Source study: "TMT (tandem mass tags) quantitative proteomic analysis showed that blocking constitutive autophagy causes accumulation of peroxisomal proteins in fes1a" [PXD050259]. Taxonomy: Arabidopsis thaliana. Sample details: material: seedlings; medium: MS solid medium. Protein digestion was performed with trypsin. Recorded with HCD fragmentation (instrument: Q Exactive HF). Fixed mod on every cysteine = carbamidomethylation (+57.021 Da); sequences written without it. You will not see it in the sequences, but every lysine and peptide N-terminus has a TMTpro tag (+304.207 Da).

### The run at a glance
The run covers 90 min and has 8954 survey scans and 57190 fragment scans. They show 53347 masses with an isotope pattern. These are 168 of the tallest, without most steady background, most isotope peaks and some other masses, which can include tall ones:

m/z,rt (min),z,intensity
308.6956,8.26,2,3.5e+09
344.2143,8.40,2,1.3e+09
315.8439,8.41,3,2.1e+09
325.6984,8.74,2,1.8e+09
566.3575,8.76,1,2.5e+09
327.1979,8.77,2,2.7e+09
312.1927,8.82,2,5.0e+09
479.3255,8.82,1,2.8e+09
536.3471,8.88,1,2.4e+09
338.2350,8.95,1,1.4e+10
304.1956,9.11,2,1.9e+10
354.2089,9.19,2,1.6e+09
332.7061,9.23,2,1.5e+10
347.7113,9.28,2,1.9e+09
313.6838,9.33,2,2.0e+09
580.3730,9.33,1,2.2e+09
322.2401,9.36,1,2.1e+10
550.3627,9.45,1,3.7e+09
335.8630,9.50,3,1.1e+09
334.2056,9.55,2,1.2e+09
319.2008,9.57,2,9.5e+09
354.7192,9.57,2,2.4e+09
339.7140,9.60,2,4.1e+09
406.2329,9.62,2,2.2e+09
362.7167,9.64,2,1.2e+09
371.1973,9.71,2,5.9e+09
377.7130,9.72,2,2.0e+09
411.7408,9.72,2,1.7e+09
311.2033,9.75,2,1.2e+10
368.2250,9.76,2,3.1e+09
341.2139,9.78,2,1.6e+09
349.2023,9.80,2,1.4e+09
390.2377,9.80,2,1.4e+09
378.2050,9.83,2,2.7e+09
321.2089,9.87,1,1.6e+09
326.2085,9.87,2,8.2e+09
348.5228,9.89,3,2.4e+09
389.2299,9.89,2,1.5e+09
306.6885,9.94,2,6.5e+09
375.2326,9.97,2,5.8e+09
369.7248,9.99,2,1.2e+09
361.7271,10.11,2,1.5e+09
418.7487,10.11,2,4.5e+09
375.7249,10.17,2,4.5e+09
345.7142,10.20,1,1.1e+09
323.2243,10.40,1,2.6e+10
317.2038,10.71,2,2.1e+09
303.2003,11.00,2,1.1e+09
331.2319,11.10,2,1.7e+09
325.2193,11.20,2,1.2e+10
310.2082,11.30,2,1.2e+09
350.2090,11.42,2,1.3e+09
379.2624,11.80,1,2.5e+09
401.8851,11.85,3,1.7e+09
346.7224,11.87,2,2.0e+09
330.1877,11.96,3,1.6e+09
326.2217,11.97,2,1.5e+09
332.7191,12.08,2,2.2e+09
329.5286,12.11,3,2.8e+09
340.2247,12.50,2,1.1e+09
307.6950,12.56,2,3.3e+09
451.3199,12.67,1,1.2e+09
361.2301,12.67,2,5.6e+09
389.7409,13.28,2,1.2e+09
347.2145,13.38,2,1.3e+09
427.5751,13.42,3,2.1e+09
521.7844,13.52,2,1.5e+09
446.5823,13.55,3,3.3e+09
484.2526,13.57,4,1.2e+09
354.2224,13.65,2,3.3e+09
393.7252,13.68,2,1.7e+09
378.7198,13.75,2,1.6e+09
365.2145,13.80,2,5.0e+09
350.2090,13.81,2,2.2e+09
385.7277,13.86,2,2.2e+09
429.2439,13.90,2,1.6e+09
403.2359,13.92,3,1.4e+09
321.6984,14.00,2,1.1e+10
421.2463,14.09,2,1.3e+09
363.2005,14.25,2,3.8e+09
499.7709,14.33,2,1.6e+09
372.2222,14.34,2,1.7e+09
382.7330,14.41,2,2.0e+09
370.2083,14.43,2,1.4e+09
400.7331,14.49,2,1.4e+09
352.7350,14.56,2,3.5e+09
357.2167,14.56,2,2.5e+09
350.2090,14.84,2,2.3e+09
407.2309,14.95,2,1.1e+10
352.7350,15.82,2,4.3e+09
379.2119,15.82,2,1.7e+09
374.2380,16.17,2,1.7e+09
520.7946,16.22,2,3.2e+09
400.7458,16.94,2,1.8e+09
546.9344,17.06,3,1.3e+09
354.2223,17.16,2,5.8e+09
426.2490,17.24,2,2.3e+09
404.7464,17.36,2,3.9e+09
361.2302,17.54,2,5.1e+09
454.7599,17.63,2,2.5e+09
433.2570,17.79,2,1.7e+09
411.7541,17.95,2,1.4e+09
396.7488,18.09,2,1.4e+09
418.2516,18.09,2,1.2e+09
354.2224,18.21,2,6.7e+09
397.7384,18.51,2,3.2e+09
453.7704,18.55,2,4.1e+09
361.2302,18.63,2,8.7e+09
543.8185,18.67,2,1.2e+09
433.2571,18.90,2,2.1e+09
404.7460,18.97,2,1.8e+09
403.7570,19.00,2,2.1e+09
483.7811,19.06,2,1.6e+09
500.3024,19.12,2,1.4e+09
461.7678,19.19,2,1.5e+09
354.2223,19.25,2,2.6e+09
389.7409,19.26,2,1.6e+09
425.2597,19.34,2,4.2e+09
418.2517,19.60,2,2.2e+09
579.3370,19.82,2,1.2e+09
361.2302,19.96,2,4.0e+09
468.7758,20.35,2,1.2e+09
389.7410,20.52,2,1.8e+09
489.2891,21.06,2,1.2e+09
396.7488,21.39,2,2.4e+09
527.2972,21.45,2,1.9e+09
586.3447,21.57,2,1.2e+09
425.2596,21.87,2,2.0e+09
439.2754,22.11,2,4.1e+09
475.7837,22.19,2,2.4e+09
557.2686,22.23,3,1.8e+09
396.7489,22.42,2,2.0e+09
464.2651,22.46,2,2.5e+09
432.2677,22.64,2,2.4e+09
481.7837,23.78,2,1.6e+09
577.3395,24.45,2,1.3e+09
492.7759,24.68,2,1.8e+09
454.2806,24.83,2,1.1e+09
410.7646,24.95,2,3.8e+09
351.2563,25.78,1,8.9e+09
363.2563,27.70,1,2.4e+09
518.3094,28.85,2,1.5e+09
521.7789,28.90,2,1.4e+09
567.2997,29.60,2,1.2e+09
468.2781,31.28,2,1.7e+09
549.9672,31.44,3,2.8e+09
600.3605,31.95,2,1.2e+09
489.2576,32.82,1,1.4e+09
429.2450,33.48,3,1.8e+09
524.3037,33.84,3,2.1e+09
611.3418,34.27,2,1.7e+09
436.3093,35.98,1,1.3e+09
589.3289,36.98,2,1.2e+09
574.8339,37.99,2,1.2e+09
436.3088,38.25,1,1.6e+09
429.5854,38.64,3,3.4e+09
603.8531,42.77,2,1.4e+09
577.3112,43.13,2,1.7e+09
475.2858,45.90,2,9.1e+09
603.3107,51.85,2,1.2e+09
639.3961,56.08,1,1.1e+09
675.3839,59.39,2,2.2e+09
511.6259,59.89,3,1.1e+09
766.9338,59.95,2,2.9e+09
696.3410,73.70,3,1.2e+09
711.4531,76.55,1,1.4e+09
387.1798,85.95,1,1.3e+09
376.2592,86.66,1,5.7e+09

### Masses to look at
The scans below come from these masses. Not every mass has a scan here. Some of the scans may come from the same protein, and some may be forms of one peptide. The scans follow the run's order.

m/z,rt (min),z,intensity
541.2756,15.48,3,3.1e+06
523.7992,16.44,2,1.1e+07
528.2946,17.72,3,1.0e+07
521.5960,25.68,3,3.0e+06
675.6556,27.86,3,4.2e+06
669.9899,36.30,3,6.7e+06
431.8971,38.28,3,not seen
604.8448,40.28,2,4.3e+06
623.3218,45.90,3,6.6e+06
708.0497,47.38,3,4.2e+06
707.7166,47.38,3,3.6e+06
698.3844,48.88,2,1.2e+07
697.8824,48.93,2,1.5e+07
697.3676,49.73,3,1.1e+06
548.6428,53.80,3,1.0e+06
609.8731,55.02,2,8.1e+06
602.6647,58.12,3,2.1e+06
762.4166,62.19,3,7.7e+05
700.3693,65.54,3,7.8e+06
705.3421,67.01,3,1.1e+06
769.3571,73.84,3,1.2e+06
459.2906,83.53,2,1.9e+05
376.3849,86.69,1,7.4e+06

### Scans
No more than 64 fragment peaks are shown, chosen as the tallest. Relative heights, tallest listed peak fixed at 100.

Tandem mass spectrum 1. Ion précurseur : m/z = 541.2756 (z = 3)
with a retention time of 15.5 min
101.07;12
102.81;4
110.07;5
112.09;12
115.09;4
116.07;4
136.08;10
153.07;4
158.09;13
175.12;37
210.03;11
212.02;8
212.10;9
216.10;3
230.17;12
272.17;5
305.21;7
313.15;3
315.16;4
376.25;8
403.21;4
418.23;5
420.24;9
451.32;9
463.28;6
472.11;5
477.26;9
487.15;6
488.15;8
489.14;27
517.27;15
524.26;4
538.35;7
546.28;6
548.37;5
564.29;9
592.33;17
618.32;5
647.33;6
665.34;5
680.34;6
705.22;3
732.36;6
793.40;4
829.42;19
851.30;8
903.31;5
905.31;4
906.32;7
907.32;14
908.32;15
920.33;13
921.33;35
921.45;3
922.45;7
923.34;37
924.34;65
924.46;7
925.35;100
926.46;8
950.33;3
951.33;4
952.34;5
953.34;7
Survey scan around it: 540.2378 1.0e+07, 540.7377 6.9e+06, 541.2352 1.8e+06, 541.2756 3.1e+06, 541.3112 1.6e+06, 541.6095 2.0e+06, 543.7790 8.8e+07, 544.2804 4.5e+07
What each peak is: 101.07 = immonium Q; 112.09 = immonium R-NH3; 158.09 = y1-NH3; 175.12 = y1; 305.21 = intact tag; 420.24 = b1; 477.26 = b2; 517.27 = y5; 546.28 = b3-H2O; 564.29 = b3; 618.32 = y6; 647.33 = b4-H2O; 665.34 = b4; 732.36 = y7; 793.40 = b5; 829.42 = y8
Top hit: N[Deamidated]GSTQPNTPSSAR (99%)

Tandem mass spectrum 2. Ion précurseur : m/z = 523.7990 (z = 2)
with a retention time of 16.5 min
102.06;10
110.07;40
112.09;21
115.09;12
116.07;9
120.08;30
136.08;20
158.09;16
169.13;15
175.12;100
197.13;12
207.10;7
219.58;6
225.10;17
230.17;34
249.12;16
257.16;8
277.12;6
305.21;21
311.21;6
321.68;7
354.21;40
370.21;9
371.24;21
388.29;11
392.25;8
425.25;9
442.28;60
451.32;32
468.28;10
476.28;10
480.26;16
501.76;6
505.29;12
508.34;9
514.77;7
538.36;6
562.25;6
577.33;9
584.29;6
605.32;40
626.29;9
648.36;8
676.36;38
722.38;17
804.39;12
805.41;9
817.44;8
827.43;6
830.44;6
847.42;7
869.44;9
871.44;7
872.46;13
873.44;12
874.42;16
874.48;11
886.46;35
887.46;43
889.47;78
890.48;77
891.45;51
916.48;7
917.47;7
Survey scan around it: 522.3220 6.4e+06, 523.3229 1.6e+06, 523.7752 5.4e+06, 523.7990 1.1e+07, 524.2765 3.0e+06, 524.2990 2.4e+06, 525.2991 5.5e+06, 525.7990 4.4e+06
What each peak is: 102.06 = immonium E; 112.09 = immonium R-NH3; 158.09 = y1-NH3; 175.12 = y1; 257.16 = y2-NH3; 305.21 = intact tag; 354.21 = y3-NH3; 371.24 = y3; 425.25 = y4-NH3; 442.28 = y4; 476.28 = b2; 577.33 = a3; 605.32 = b3; 648.36 = a4; 676.36 = b4
Top hit: GNEAPVR (90%)

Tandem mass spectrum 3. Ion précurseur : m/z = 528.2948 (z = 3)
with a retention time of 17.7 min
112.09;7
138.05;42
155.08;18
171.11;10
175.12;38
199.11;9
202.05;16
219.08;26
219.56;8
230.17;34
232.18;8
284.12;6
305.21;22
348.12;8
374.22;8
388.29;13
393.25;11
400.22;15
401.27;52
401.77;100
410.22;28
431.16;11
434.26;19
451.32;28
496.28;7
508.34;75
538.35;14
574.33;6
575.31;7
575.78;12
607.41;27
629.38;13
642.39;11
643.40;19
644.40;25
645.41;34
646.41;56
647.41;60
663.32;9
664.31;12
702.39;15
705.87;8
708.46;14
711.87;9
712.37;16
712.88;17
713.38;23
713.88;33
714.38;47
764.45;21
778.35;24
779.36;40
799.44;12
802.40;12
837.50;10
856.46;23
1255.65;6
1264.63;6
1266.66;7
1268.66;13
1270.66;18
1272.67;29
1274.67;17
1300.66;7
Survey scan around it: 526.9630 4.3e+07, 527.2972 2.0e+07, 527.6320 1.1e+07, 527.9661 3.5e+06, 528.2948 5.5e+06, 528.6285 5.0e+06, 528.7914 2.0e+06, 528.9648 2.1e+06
What each peak is: 112.09 = immonium R-NH3; 305.21 = intact tag; 410.22 = b4 2+; 434.26 = b1; 451.32 = y1; 538.35 = y2; 575.31 = y7 2+; 764.45 = y4; 802.40 = b4-NH3
Top hit: ENRDPESK (90%)

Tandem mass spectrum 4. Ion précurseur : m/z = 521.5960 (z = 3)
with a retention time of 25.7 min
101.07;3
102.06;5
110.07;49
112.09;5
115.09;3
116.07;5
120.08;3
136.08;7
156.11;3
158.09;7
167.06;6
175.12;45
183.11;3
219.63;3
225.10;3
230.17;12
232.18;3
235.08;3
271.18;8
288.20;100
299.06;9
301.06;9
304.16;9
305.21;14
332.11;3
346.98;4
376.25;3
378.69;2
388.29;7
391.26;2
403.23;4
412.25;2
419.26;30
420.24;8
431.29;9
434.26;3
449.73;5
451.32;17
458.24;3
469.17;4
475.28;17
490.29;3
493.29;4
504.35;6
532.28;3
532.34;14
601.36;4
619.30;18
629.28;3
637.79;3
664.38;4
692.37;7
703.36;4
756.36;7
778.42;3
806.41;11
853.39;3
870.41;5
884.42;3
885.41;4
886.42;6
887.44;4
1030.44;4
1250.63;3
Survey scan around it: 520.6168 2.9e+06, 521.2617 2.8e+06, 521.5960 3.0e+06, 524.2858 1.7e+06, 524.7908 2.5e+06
What each peak is: 102.06 = immonium E; 110.07 = immonium H; 112.09 = immonium R-NH3; 158.09 = y1-NH3; 175.12 = y1; 225.10 = int(HS); 271.18 = y2-NH3; 288.20 = y2; 305.21 = intact tag; 332.11 = int(SED); 378.69 = y6 2+; 391.26 = a1; 403.23 = y3; 419.26 = b1; 469.17 = int(HSED); 504.35 = a2; 532.28 = y4; 532.34 = b2; 619.30 = y5; 629.28 = b8-NH3 2+; 637.79 = b8 2+; 664.38 = a3; 692.37 = b3; 756.36 = y6; 778.42 = a4; 806.41 = b4; 870.41 = y7; 1030.44 = y8
Top hit: NLCNHSEDIR with an M+1 precursor (99%)

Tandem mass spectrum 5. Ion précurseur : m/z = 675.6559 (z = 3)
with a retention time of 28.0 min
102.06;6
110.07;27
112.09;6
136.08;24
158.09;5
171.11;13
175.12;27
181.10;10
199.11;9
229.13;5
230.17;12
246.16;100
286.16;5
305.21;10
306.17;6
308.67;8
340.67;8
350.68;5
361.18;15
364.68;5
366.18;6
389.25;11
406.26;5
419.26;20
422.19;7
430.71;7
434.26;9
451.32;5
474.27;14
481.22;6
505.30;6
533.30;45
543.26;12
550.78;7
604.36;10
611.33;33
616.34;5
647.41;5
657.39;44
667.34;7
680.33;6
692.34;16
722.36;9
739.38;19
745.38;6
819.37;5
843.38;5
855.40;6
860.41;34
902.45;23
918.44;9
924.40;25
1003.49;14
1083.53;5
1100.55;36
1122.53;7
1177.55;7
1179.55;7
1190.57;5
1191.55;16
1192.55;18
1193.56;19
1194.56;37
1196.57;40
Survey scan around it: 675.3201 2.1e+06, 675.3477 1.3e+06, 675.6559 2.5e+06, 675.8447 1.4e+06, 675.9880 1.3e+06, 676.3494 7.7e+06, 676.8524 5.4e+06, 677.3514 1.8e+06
What each peak is: 102.06 = immonium E; 110.07 = immonium H; 112.09 = immonium R-NH3; 136.08 = immonium Y; 158.09 = y1-NH3; 171.11 = int(PT-CO); 175.12 = y1; 181.10 = y3 2+; 199.11 = int(PT); 229.13 = y2-NH3; 246.16 = y2; 305.21 = intact tag; 306.17 = y5 2+; 361.18 = y3; 366.18 = int(HID); 419.26 = b1; 474.27 = y4; 505.30 = a2; 533.30 = b2; 550.78 = y9 2+; 611.33 = y5; 616.34 = b3-CH4SO; 680.33 = b3; 722.36 = y6-NH3; 739.38 = y6; 745.38 = b4-CH4SO; 860.41 = b5-CH4SO; 902.45 = y7; 924.40 = b5; 1003.49 = y8; 1083.53 = y9-NH3; 1100.55 = y9
Top hit: NNM[Oxidation]EDPTYQHIDAR with an M+1 precursor (99%)

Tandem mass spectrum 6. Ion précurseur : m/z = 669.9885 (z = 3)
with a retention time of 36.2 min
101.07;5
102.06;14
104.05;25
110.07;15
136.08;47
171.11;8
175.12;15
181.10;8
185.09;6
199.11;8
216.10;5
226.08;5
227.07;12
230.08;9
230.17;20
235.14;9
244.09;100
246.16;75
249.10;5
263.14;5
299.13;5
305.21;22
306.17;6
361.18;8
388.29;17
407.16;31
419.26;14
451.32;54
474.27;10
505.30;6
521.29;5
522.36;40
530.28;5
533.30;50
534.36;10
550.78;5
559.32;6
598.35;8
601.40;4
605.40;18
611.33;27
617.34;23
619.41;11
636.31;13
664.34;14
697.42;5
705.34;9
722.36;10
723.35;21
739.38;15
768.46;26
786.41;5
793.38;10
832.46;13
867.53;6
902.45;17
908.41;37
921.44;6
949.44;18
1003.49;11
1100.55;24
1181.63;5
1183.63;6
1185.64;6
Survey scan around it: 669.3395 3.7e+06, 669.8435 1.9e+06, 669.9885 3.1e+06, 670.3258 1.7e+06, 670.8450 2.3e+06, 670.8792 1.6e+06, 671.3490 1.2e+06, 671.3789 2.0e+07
What each peak is: 101.07 = immonium Q; 102.06 = immonium E; 104.05 = immonium M; 110.07 = immonium H; 136.08 = immonium Y; 171.11 = int(PT-CO); 175.12 = y1; 181.10 = y3 2+; 199.11 = int(PT); 246.16 = y2; 305.21 = intact tag; 306.17 = y5 2+; 361.18 = y3; 419.26 = b1; 474.27 = y4; 505.30 = a2; 533.30 = b2; 550.78 = y9 2+; 611.33 = y5; 664.34 = b3; 722.36 = y6-NH3; 739.38 = y6; 793.38 = b4; 902.45 = y7; 908.41 = b5; 1003.49 = y8; 1100.55 = y9
Top hit: NNMEDPTYQHIDAR (99%)

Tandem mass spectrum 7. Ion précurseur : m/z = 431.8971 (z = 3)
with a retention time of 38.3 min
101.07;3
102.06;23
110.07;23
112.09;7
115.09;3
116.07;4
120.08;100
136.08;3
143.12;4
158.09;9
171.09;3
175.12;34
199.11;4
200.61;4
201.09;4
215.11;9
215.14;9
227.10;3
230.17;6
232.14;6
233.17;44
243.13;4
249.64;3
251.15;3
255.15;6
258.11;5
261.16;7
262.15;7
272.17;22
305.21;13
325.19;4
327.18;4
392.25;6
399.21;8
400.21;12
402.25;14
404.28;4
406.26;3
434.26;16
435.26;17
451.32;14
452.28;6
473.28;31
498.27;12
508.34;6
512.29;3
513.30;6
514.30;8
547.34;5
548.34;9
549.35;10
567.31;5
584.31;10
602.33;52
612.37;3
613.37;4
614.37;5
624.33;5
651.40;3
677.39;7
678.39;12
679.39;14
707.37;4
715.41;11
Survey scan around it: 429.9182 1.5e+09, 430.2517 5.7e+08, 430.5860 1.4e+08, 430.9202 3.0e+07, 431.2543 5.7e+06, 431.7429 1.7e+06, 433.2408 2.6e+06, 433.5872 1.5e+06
What each peak is: 102.06 = immonium E; 112.09 = immonium R-NH3; 120.08 = immonium F; 158.09 = y1-NH3; 175.12 = y1; 249.64 = y4 2+; 255.15 = y2-NH3; 272.17 = y2; 305.21 = intact tag; 452.28 = b1; 498.27 = y4; 567.31 = b2; 624.33 = b3; 707.37 = b4-H2O
Top hit: FDGTAPEPR (99%)

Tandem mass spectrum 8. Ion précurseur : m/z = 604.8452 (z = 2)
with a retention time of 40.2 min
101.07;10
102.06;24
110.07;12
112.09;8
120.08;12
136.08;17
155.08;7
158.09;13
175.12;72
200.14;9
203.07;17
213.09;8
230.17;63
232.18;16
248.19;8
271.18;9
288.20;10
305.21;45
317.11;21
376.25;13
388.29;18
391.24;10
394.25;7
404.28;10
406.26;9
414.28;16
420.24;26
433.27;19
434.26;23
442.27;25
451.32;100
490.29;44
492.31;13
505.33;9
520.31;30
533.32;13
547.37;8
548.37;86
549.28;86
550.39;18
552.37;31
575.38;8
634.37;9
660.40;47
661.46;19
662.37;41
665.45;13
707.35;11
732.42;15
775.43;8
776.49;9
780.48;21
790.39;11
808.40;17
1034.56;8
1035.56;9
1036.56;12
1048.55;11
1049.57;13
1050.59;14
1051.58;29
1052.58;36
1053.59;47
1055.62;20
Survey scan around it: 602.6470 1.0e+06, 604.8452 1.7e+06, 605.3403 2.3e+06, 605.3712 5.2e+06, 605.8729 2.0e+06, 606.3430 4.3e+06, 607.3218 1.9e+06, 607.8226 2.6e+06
What each peak is: 102.06 = immonium E; 112.09 = immonium R-NH3; 158.09 = y1-NH3; 175.12 = y1; 271.18 = y2-NH3; 288.20 = y2; 305.21 = intact tag; 406.26 = a1; 434.26 = b1; 549.28 = b2; 660.40 = y6; 707.35 = b4; 775.43 = y7; 790.39 = b5-H2O; 808.40 = b5
Top hit: EDSATILR (99%)

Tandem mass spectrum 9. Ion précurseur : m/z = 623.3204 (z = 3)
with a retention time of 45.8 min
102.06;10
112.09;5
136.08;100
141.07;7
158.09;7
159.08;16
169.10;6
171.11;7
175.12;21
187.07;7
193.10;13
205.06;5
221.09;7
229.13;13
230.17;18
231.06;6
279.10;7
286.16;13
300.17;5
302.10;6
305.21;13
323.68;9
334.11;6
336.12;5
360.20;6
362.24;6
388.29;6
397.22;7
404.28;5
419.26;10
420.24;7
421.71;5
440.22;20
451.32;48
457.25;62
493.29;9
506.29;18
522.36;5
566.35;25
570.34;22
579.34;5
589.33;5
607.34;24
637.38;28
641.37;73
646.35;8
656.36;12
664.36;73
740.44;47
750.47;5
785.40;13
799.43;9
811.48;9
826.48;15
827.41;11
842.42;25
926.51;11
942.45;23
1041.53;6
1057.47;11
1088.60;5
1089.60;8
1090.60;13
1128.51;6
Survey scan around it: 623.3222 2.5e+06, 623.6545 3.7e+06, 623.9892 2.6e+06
What each peak is: 102.06 = immonium E; 136.08 = immonium Y; 305.21 = intact tag; 334.11 = int(EGM[Oxidation]); 451.32 = y1; 493.29 = b2; 566.35 = y2; 637.38 = y3; 656.36 = b3; 750.47 = y4; 785.40 = b4; 842.42 = b5
Top hit: STYEGM[Oxidation]ELADK (90%)

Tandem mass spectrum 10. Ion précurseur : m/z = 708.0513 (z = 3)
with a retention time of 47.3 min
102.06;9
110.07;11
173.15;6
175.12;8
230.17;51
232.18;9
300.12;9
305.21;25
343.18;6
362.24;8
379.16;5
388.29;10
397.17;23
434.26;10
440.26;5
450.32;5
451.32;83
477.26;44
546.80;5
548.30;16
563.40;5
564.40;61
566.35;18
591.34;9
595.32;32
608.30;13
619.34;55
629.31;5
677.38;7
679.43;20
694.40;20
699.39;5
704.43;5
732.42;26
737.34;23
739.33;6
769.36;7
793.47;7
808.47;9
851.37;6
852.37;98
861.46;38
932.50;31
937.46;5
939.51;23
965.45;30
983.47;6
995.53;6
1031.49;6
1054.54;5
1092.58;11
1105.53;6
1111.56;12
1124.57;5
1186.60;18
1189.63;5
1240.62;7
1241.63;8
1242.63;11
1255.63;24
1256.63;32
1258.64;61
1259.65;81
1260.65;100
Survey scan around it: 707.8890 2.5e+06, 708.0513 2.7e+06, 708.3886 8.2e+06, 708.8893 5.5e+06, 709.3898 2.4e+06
What each peak is: 102.06 = immonium E; 300.12 = int(PSD); 305.21 = intact tag; 397.17 = int(PPSD); 434.26 = b1; 451.32 = y1; 546.80 = y7 2+; 548.30 = b2; 566.35 = y2; 591.34 = a3; 595.32 = y8 2+; 619.34 = b3; 677.38 = y3-NH3; 694.40 = y3; 704.43 = a4; 732.42 = b4; 793.47 = y4; 861.46 = b5; 932.50 = b6; 995.53 = y6; 1092.58 = y7; 1189.63 = y8
Top hit: ENAIEAPPSDVQDK with an M+1 precursor (99%)

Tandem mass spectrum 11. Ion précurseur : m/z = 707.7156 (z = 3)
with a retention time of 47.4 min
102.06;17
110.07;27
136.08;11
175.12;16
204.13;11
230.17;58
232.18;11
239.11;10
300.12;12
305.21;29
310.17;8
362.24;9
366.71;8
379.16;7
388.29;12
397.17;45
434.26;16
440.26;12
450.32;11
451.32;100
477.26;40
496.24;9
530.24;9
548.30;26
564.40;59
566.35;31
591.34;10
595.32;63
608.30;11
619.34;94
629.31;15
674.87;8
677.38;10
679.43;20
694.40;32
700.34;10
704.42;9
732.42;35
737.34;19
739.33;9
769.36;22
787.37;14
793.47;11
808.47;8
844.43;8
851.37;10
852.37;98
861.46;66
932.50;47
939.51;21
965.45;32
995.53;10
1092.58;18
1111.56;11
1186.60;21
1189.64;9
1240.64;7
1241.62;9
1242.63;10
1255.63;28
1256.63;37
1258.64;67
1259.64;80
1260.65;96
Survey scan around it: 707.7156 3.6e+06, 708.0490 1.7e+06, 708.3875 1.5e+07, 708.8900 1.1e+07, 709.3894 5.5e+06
What each peak is: 102.06 = immonium E; 300.12 = int(PSD); 305.21 = intact tag; 397.17 = int(PPSD); 434.26 = b1; 451.32 = y1; 496.24 = int(PPSDV); 548.30 = b2; 566.35 = y2; 591.34 = a3; 595.32 = y8 2+; 619.34 = b3; 677.38 = y3-NH3; 694.40 = y3; 704.42 = a4; 732.42 = b4; 793.47 = y4; 861.46 = b5; 932.50 = b6; 995.53 = y6; 1092.58 = y7; 1189.64 = y8
Top hit: ENAIEAPPSDVQDK (99%)
Further peaks fit a co-eluting peptide: GDMEDIK, charge 2, m/z 708.39; its peaks: 477.26 = b2; 564.40 = y2; 608.30 = b3; 679.43 = y3; 737.34 = b4; 808.47 = y4; 852.37 = b5; 939.51 = y5; 965.45 = b6

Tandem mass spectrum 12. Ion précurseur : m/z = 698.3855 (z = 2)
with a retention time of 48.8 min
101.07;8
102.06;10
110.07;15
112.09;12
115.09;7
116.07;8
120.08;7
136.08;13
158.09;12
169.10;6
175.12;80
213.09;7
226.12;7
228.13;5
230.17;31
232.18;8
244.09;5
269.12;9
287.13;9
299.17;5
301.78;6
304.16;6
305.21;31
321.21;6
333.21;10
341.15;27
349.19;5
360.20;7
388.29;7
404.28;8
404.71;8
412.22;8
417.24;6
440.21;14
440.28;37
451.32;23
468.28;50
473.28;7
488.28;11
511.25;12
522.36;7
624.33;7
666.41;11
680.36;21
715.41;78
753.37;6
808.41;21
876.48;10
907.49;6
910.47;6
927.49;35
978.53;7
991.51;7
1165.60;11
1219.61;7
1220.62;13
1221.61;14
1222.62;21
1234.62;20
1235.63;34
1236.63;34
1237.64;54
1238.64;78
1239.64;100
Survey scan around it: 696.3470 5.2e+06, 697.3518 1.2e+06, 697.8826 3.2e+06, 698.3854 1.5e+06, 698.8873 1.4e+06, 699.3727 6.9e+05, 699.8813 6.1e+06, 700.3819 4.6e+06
What each peak is: 101.07 = immonium Q; 102.06 = immonium E; 112.09 = immonium R-NH3; 136.08 = immonium Y; 158.09 = y1-NH3; 175.12 = y1; 287.13 = y2-NH3; 299.17 = int(QVA); 304.16 = y2; 305.21 = intact tag; 341.15 = int(PDQ); 417.24 = y3; 440.21 = int(PDQV); 440.28 = a1; 468.28 = b1; 488.28 = y4; 511.25 = int(PDQVA); 624.33 = int(PDQVAL); 680.36 = b3; 715.41 = y6; 808.41 = b4; 907.49 = b5; 910.47 = y8-NH3; 927.49 = y8; 978.53 = b6
Top hit: YPDQVALER with an M+1 precursor (99%)

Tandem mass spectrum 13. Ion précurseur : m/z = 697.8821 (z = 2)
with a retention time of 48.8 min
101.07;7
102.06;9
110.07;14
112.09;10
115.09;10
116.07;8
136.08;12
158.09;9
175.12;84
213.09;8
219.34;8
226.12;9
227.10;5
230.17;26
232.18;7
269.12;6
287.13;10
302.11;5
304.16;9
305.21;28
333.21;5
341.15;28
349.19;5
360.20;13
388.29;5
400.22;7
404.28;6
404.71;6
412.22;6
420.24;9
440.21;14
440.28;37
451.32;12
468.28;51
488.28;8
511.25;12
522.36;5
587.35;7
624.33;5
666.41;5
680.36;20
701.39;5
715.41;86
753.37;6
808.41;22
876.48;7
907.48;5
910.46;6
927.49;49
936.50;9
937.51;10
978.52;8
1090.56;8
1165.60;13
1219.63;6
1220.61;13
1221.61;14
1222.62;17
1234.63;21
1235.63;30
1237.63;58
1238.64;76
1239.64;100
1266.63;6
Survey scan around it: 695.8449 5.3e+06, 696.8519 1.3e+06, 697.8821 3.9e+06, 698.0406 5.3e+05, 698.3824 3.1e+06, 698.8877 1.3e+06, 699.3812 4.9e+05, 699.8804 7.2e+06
What each peak is: 101.07 = immonium Q; 102.06 = immonium E; 112.09 = immonium R-NH3; 136.08 = immonium Y; 158.09 = y1-NH3; 175.12 = y1; 287.13 = y2-NH3; 304.16 = y2; 305.21 = intact tag; 341.15 = int(PDQ); 400.22 = y3-NH3; 440.21 = int(PDQV); 440.28 = a1; 468.28 = b1; 488.28 = y4; 511.25 = int(PDQVA); 587.35 = y5; 624.33 = int(PDQVAL); 680.36 = b3; 715.41 = y6; 808.41 = b4; 907.48 = b5; 910.46 = y8-NH3; 927.49 = y8; 978.52 = b6
Top hit: YPDQVALER (99%)

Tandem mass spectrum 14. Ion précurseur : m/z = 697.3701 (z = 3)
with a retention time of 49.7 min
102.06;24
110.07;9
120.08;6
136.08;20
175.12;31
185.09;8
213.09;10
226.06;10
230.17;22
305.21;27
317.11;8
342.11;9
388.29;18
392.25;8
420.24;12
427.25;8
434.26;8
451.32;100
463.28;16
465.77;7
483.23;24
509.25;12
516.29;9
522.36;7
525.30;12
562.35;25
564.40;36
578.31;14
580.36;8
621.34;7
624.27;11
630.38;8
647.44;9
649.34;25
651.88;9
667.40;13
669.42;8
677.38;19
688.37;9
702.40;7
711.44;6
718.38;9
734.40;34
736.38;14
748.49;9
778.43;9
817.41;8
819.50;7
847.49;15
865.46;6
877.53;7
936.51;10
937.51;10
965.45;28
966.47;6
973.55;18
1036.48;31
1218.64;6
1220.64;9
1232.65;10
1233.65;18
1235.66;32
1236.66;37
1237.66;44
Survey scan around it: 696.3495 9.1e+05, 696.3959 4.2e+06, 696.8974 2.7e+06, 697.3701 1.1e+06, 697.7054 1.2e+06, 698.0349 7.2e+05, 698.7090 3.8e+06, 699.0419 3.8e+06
What each peak is: 102.06 = immonium E; 305.21 = intact tag; 317.11 = int(SND); 434.26 = b1; 451.32 = y1; 463.28 = a2; 564.40 = y2; 578.31 = b3; 647.44 = y3-CH4SO; 649.34 = b4; 711.44 = y3; 736.38 = b5; 748.49 = y4-CH4SO; 877.53 = y5-CH4SO; 965.45 = b7; 1036.48 = b8
Top hit: EGSASNDAIETM[Oxidation]IK (99%)

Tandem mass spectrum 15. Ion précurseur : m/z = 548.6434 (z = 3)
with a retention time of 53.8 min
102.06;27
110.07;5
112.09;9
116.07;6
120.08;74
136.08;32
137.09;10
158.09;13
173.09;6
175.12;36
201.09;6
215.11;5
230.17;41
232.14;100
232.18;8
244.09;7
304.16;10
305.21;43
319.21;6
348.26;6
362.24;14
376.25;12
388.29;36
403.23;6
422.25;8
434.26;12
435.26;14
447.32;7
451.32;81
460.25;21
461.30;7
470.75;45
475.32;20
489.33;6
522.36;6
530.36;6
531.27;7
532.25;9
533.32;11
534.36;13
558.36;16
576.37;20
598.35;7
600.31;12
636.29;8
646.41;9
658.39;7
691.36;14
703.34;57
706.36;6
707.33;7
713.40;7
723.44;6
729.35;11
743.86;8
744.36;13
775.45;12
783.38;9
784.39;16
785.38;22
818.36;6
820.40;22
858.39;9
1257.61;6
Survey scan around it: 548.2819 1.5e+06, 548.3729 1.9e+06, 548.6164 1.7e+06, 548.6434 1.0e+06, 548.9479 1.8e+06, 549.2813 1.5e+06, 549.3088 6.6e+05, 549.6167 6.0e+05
What each peak is: 102.06 = immonium E; 305.21 = intact tag; 348.26 = a1; 376.25 = b1; 451.32 = y1; 534.36 = y2-CH4SO; 598.35 = y2; 691.36 = b4; 820.40 = b5
Top hit: AEGEELIM[Oxidation]K (65%); else something unlisted (35%)

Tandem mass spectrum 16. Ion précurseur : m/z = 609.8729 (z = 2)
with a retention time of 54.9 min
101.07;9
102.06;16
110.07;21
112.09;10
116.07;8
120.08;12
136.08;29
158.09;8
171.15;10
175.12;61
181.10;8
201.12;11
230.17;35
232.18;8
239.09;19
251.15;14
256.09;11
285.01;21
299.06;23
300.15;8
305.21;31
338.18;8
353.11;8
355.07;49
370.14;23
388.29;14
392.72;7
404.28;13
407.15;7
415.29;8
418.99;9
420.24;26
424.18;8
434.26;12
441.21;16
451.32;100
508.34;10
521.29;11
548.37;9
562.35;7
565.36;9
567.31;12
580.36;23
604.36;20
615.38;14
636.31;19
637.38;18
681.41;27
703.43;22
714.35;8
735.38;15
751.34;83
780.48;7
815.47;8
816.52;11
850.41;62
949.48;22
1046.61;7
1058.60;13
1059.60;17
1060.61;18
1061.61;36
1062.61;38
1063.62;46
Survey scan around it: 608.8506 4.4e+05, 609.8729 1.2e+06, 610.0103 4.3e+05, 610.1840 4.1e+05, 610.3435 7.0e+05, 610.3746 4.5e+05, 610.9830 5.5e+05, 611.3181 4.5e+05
What each peak is: 102.06 = immonium E; 112.09 = immonium R-NH3; 158.09 = y1-NH3; 175.12 = y1; 305.21 = intact tag; 404.28 = b1; 604.36 = b3; 615.38 = y5; 703.43 = b4; 815.47 = y7
Top hit: VAEVIVER (90%)

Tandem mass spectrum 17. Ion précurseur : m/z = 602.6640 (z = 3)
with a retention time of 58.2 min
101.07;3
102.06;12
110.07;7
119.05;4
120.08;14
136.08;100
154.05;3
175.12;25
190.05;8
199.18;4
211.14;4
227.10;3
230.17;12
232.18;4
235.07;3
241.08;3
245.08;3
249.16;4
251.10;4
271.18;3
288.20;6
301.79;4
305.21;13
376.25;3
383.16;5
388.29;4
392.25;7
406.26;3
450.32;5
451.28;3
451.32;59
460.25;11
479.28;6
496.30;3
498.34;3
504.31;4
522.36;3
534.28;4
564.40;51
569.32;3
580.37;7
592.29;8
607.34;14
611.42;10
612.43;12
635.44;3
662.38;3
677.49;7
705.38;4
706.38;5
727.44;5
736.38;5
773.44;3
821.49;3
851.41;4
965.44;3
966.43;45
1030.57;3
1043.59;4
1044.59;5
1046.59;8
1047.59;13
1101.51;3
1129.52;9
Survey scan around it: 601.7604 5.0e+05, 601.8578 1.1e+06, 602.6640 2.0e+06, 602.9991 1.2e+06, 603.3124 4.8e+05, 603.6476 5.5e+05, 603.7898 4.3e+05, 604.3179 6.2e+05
What each peak is: 101.07 = immonium Q; 102.06 = immonium E; 136.08 = immonium Y; 245.08 = int(ED); 305.21 = intact tag; 392.25 = b1; 451.28 = a2; 451.32 = y1; 479.28 = b2; 564.40 = y2; 607.34 = b3; 677.49 = y3; 736.38 = b4; 851.41 = b5; 966.43 = b6
Top hit: SSQEDDYILK (99%)

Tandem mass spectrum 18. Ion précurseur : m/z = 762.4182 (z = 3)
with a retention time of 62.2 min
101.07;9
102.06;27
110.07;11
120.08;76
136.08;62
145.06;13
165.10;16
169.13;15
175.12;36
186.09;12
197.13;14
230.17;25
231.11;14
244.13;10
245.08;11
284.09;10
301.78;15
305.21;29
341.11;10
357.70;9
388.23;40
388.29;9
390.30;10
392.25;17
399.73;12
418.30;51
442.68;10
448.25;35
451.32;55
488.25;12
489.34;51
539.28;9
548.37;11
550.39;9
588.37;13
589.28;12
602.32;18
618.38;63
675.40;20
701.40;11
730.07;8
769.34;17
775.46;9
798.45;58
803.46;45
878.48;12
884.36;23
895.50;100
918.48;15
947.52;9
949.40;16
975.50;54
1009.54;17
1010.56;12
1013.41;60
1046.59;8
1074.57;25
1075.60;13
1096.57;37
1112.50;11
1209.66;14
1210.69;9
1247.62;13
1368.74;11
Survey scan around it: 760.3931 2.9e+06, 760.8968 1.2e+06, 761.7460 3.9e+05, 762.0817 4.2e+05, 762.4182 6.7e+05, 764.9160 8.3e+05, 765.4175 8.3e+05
What each peak is: 101.07 = immonium Q; 102.06 = immonium E; 169.13 = int(PV-CO); 175.12 = y1; 186.09 = int(GQ); 197.13 = int(PV); 305.21 = intact tag; 388.23 = y3; 390.30 = a1; 399.73 = y7 2+; 418.30 = b1; 448.25 = y8 2+; 489.34 = b2; 602.32 = y5; 618.38 = b3; 675.40 = b4; 701.40 = y6; 775.46 = a5; 798.45 = y7; 803.46 = b5; 895.50 = y8; 918.48 = b6; 975.50 = b7; 1009.54 = y9; 1074.57 = b8; 1096.57 = y10; 1209.66 = y11
Top hit: LAEGQN[Deamidated]GVISNPPVVDNVR with an M+2 precursor (90%)

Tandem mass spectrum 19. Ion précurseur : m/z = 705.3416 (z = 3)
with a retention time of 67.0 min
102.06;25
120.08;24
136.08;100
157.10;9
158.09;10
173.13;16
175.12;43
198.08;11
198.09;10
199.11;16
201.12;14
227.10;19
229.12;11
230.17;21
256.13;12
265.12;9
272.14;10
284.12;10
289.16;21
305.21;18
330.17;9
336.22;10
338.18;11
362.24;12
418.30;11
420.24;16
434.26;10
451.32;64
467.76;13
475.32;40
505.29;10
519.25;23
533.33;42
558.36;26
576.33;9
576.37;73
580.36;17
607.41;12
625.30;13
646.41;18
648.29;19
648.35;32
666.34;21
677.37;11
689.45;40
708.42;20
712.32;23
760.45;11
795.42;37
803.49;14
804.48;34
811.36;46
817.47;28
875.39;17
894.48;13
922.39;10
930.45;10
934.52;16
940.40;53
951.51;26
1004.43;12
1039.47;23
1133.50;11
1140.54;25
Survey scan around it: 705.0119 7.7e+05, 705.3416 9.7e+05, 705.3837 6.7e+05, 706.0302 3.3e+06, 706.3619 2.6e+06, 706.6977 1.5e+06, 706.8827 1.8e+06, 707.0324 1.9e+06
What each peak is: 102.06 = immonium E; 136.08 = immonium Y; 158.09 = y1-NH3; 175.12 = y1; 305.21 = intact tag; 338.18 = y2; 418.30 = b1; 533.33 = b2; 625.30 = y5; 646.41 = b3; 712.32 = y6; 760.45 = b4; 817.47 = b5; 875.39 = y7; 1004.43 = y8
Top hit: IDINGYEEYSGTEYR with an M+1 precursor (99%)

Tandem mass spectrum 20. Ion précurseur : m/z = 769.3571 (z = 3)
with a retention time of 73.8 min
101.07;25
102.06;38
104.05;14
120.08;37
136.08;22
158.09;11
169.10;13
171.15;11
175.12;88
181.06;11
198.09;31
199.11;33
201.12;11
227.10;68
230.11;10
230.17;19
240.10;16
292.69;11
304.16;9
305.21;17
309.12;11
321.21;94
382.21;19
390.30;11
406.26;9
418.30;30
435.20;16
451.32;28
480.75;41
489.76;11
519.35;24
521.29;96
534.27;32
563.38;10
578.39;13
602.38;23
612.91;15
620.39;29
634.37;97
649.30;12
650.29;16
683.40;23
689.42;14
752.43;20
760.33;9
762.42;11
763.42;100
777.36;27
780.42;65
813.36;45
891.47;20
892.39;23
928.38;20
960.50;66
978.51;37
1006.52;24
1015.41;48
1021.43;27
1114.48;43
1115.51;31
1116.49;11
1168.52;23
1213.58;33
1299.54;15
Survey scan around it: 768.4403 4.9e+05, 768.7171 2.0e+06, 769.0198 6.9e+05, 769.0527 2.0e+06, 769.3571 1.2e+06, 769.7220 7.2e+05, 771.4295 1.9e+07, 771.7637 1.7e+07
What each peak is: 101.07 = immonium Q; 102.06 = immonium E; 104.05 = immonium M; 120.08 = immonium F; 158.09 = y1-NH3; 175.12 = y1; 304.16 = y2; 305.21 = intact tag; 390.30 = a1; 418.30 = b1; 435.20 = y3; 519.35 = b2; 534.27 = y4; 602.38 = b3-H2O; 620.39 = b3; 649.30 = y5; 752.43 = a4; 760.33 = y6-NH3; 762.42 = b4-H2O; 763.42 = b4-H2O isotope; 777.36 = y6; 780.42 = b4; 1006.52 = b6; 1021.43 = y8; 1299.54 = y10
Top hit: LTTCPEMFEDQDVMER with an M+1 precursor (99%)

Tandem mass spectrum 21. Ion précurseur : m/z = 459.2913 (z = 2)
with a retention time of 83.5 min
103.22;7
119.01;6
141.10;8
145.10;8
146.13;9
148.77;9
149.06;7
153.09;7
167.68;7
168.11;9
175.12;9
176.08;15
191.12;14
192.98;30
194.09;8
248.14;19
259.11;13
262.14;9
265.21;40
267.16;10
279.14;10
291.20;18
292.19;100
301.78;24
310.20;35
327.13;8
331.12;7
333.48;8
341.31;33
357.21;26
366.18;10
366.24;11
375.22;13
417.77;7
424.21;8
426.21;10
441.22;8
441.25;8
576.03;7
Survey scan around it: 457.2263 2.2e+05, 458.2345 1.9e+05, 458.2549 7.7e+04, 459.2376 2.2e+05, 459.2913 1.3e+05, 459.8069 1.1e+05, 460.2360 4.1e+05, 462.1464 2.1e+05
What each peak is: none
Top hit: no reliable match

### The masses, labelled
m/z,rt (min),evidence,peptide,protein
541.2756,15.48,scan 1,N[Deamidated]GSTQPNTPSSAR,IQD2
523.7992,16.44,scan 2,GNEAPVR,CSI1 (or a close relative)
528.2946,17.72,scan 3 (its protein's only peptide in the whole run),ENRDPESK,Uncharacterized protein (A0A178W528) (rests on one peptide)
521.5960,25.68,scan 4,NLCNHSEDIR with an M+1 precursor,CSI1
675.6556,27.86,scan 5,NNM[Oxidation]EDPTYQHIDAR with an M+1 precursor,STR1
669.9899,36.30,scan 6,NNMEDPTYQHIDAR,STR1
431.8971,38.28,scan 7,FDGTAPEPR,STR1
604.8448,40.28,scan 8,EDSATILR,CSI1
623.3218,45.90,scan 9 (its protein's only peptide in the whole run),STYEGM[Oxidation]ELADK,HGL1 (A0A178VA43) (rests on one peptide)
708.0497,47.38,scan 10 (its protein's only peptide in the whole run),ENAIEAPPSDVQDK with an M+1 precursor,NOT1 (rests on one peptide)
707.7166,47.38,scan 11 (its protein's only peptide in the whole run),ENAIEAPPSDVQDK,NOT1 (rests on one peptide)
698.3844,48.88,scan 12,YPDQVALER with an M+1 precursor,CSI1
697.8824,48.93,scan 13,YPDQVALER,CSI1
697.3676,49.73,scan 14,EGSASNDAIETM[Oxidation]IK,CSI1
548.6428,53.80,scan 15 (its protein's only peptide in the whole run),AEGEELIM[Oxidation]K (uncertain),"3BETAHSD/D2, if the peptide is right (rests on one peptide)"
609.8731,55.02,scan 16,VAEVIVER,IQD2
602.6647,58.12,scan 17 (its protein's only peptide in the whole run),SSQEDDYILK,RPI4 (rests on one peptide)
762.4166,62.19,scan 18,LAEGQN[Deamidated]GVISNPPVVDNVR with an M+2 precursor,IQD2
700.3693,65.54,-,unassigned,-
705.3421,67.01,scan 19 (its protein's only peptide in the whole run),IDINGYEEYSGTEYR with an M+1 precursor,HGL1 (A0A178VA43) (rests on one peptide)
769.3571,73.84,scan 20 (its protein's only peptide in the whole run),LTTCPEMFEDQDVMER with an M+1 precursor,FLN1 (rests on one peptide)
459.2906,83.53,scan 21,unassigned,-
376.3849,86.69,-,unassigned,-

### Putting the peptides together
- Scans 1, 16 and 18: 3 peptides of Protein IQ-DOMAIN 2 (IQD2, Q93ZH7). These scans cover residues 26-44, 61-68 and 313-325 of its 461 residues.
- Scans 2, 4, 8, 12, 13 and 14: 5 peptides of Protein CELLULOSE SYNTHASE INTERACTIVE 1 (CSI1, F4IIM1). These scans cover residues 290-296, 553-570, 650-663 and 1173-1181 of its 2150 residues. 1 of the peptides could also come from a close relative.
- Scans 5, 6 and 7: 2 peptides of Thiosulfate/3-mercaptopyruvate sulfurtransferase 1, mitochondrial (STR1, O64530). These scans cover residues 256-269 and 274-282 of its 379 residues.
- Scans 9 and 19: 2 peptides of HGL1 (AXX17_At3g25510, A0A178VA43). These scans cover residues 468-478 and 889-903 of its 1085 residues.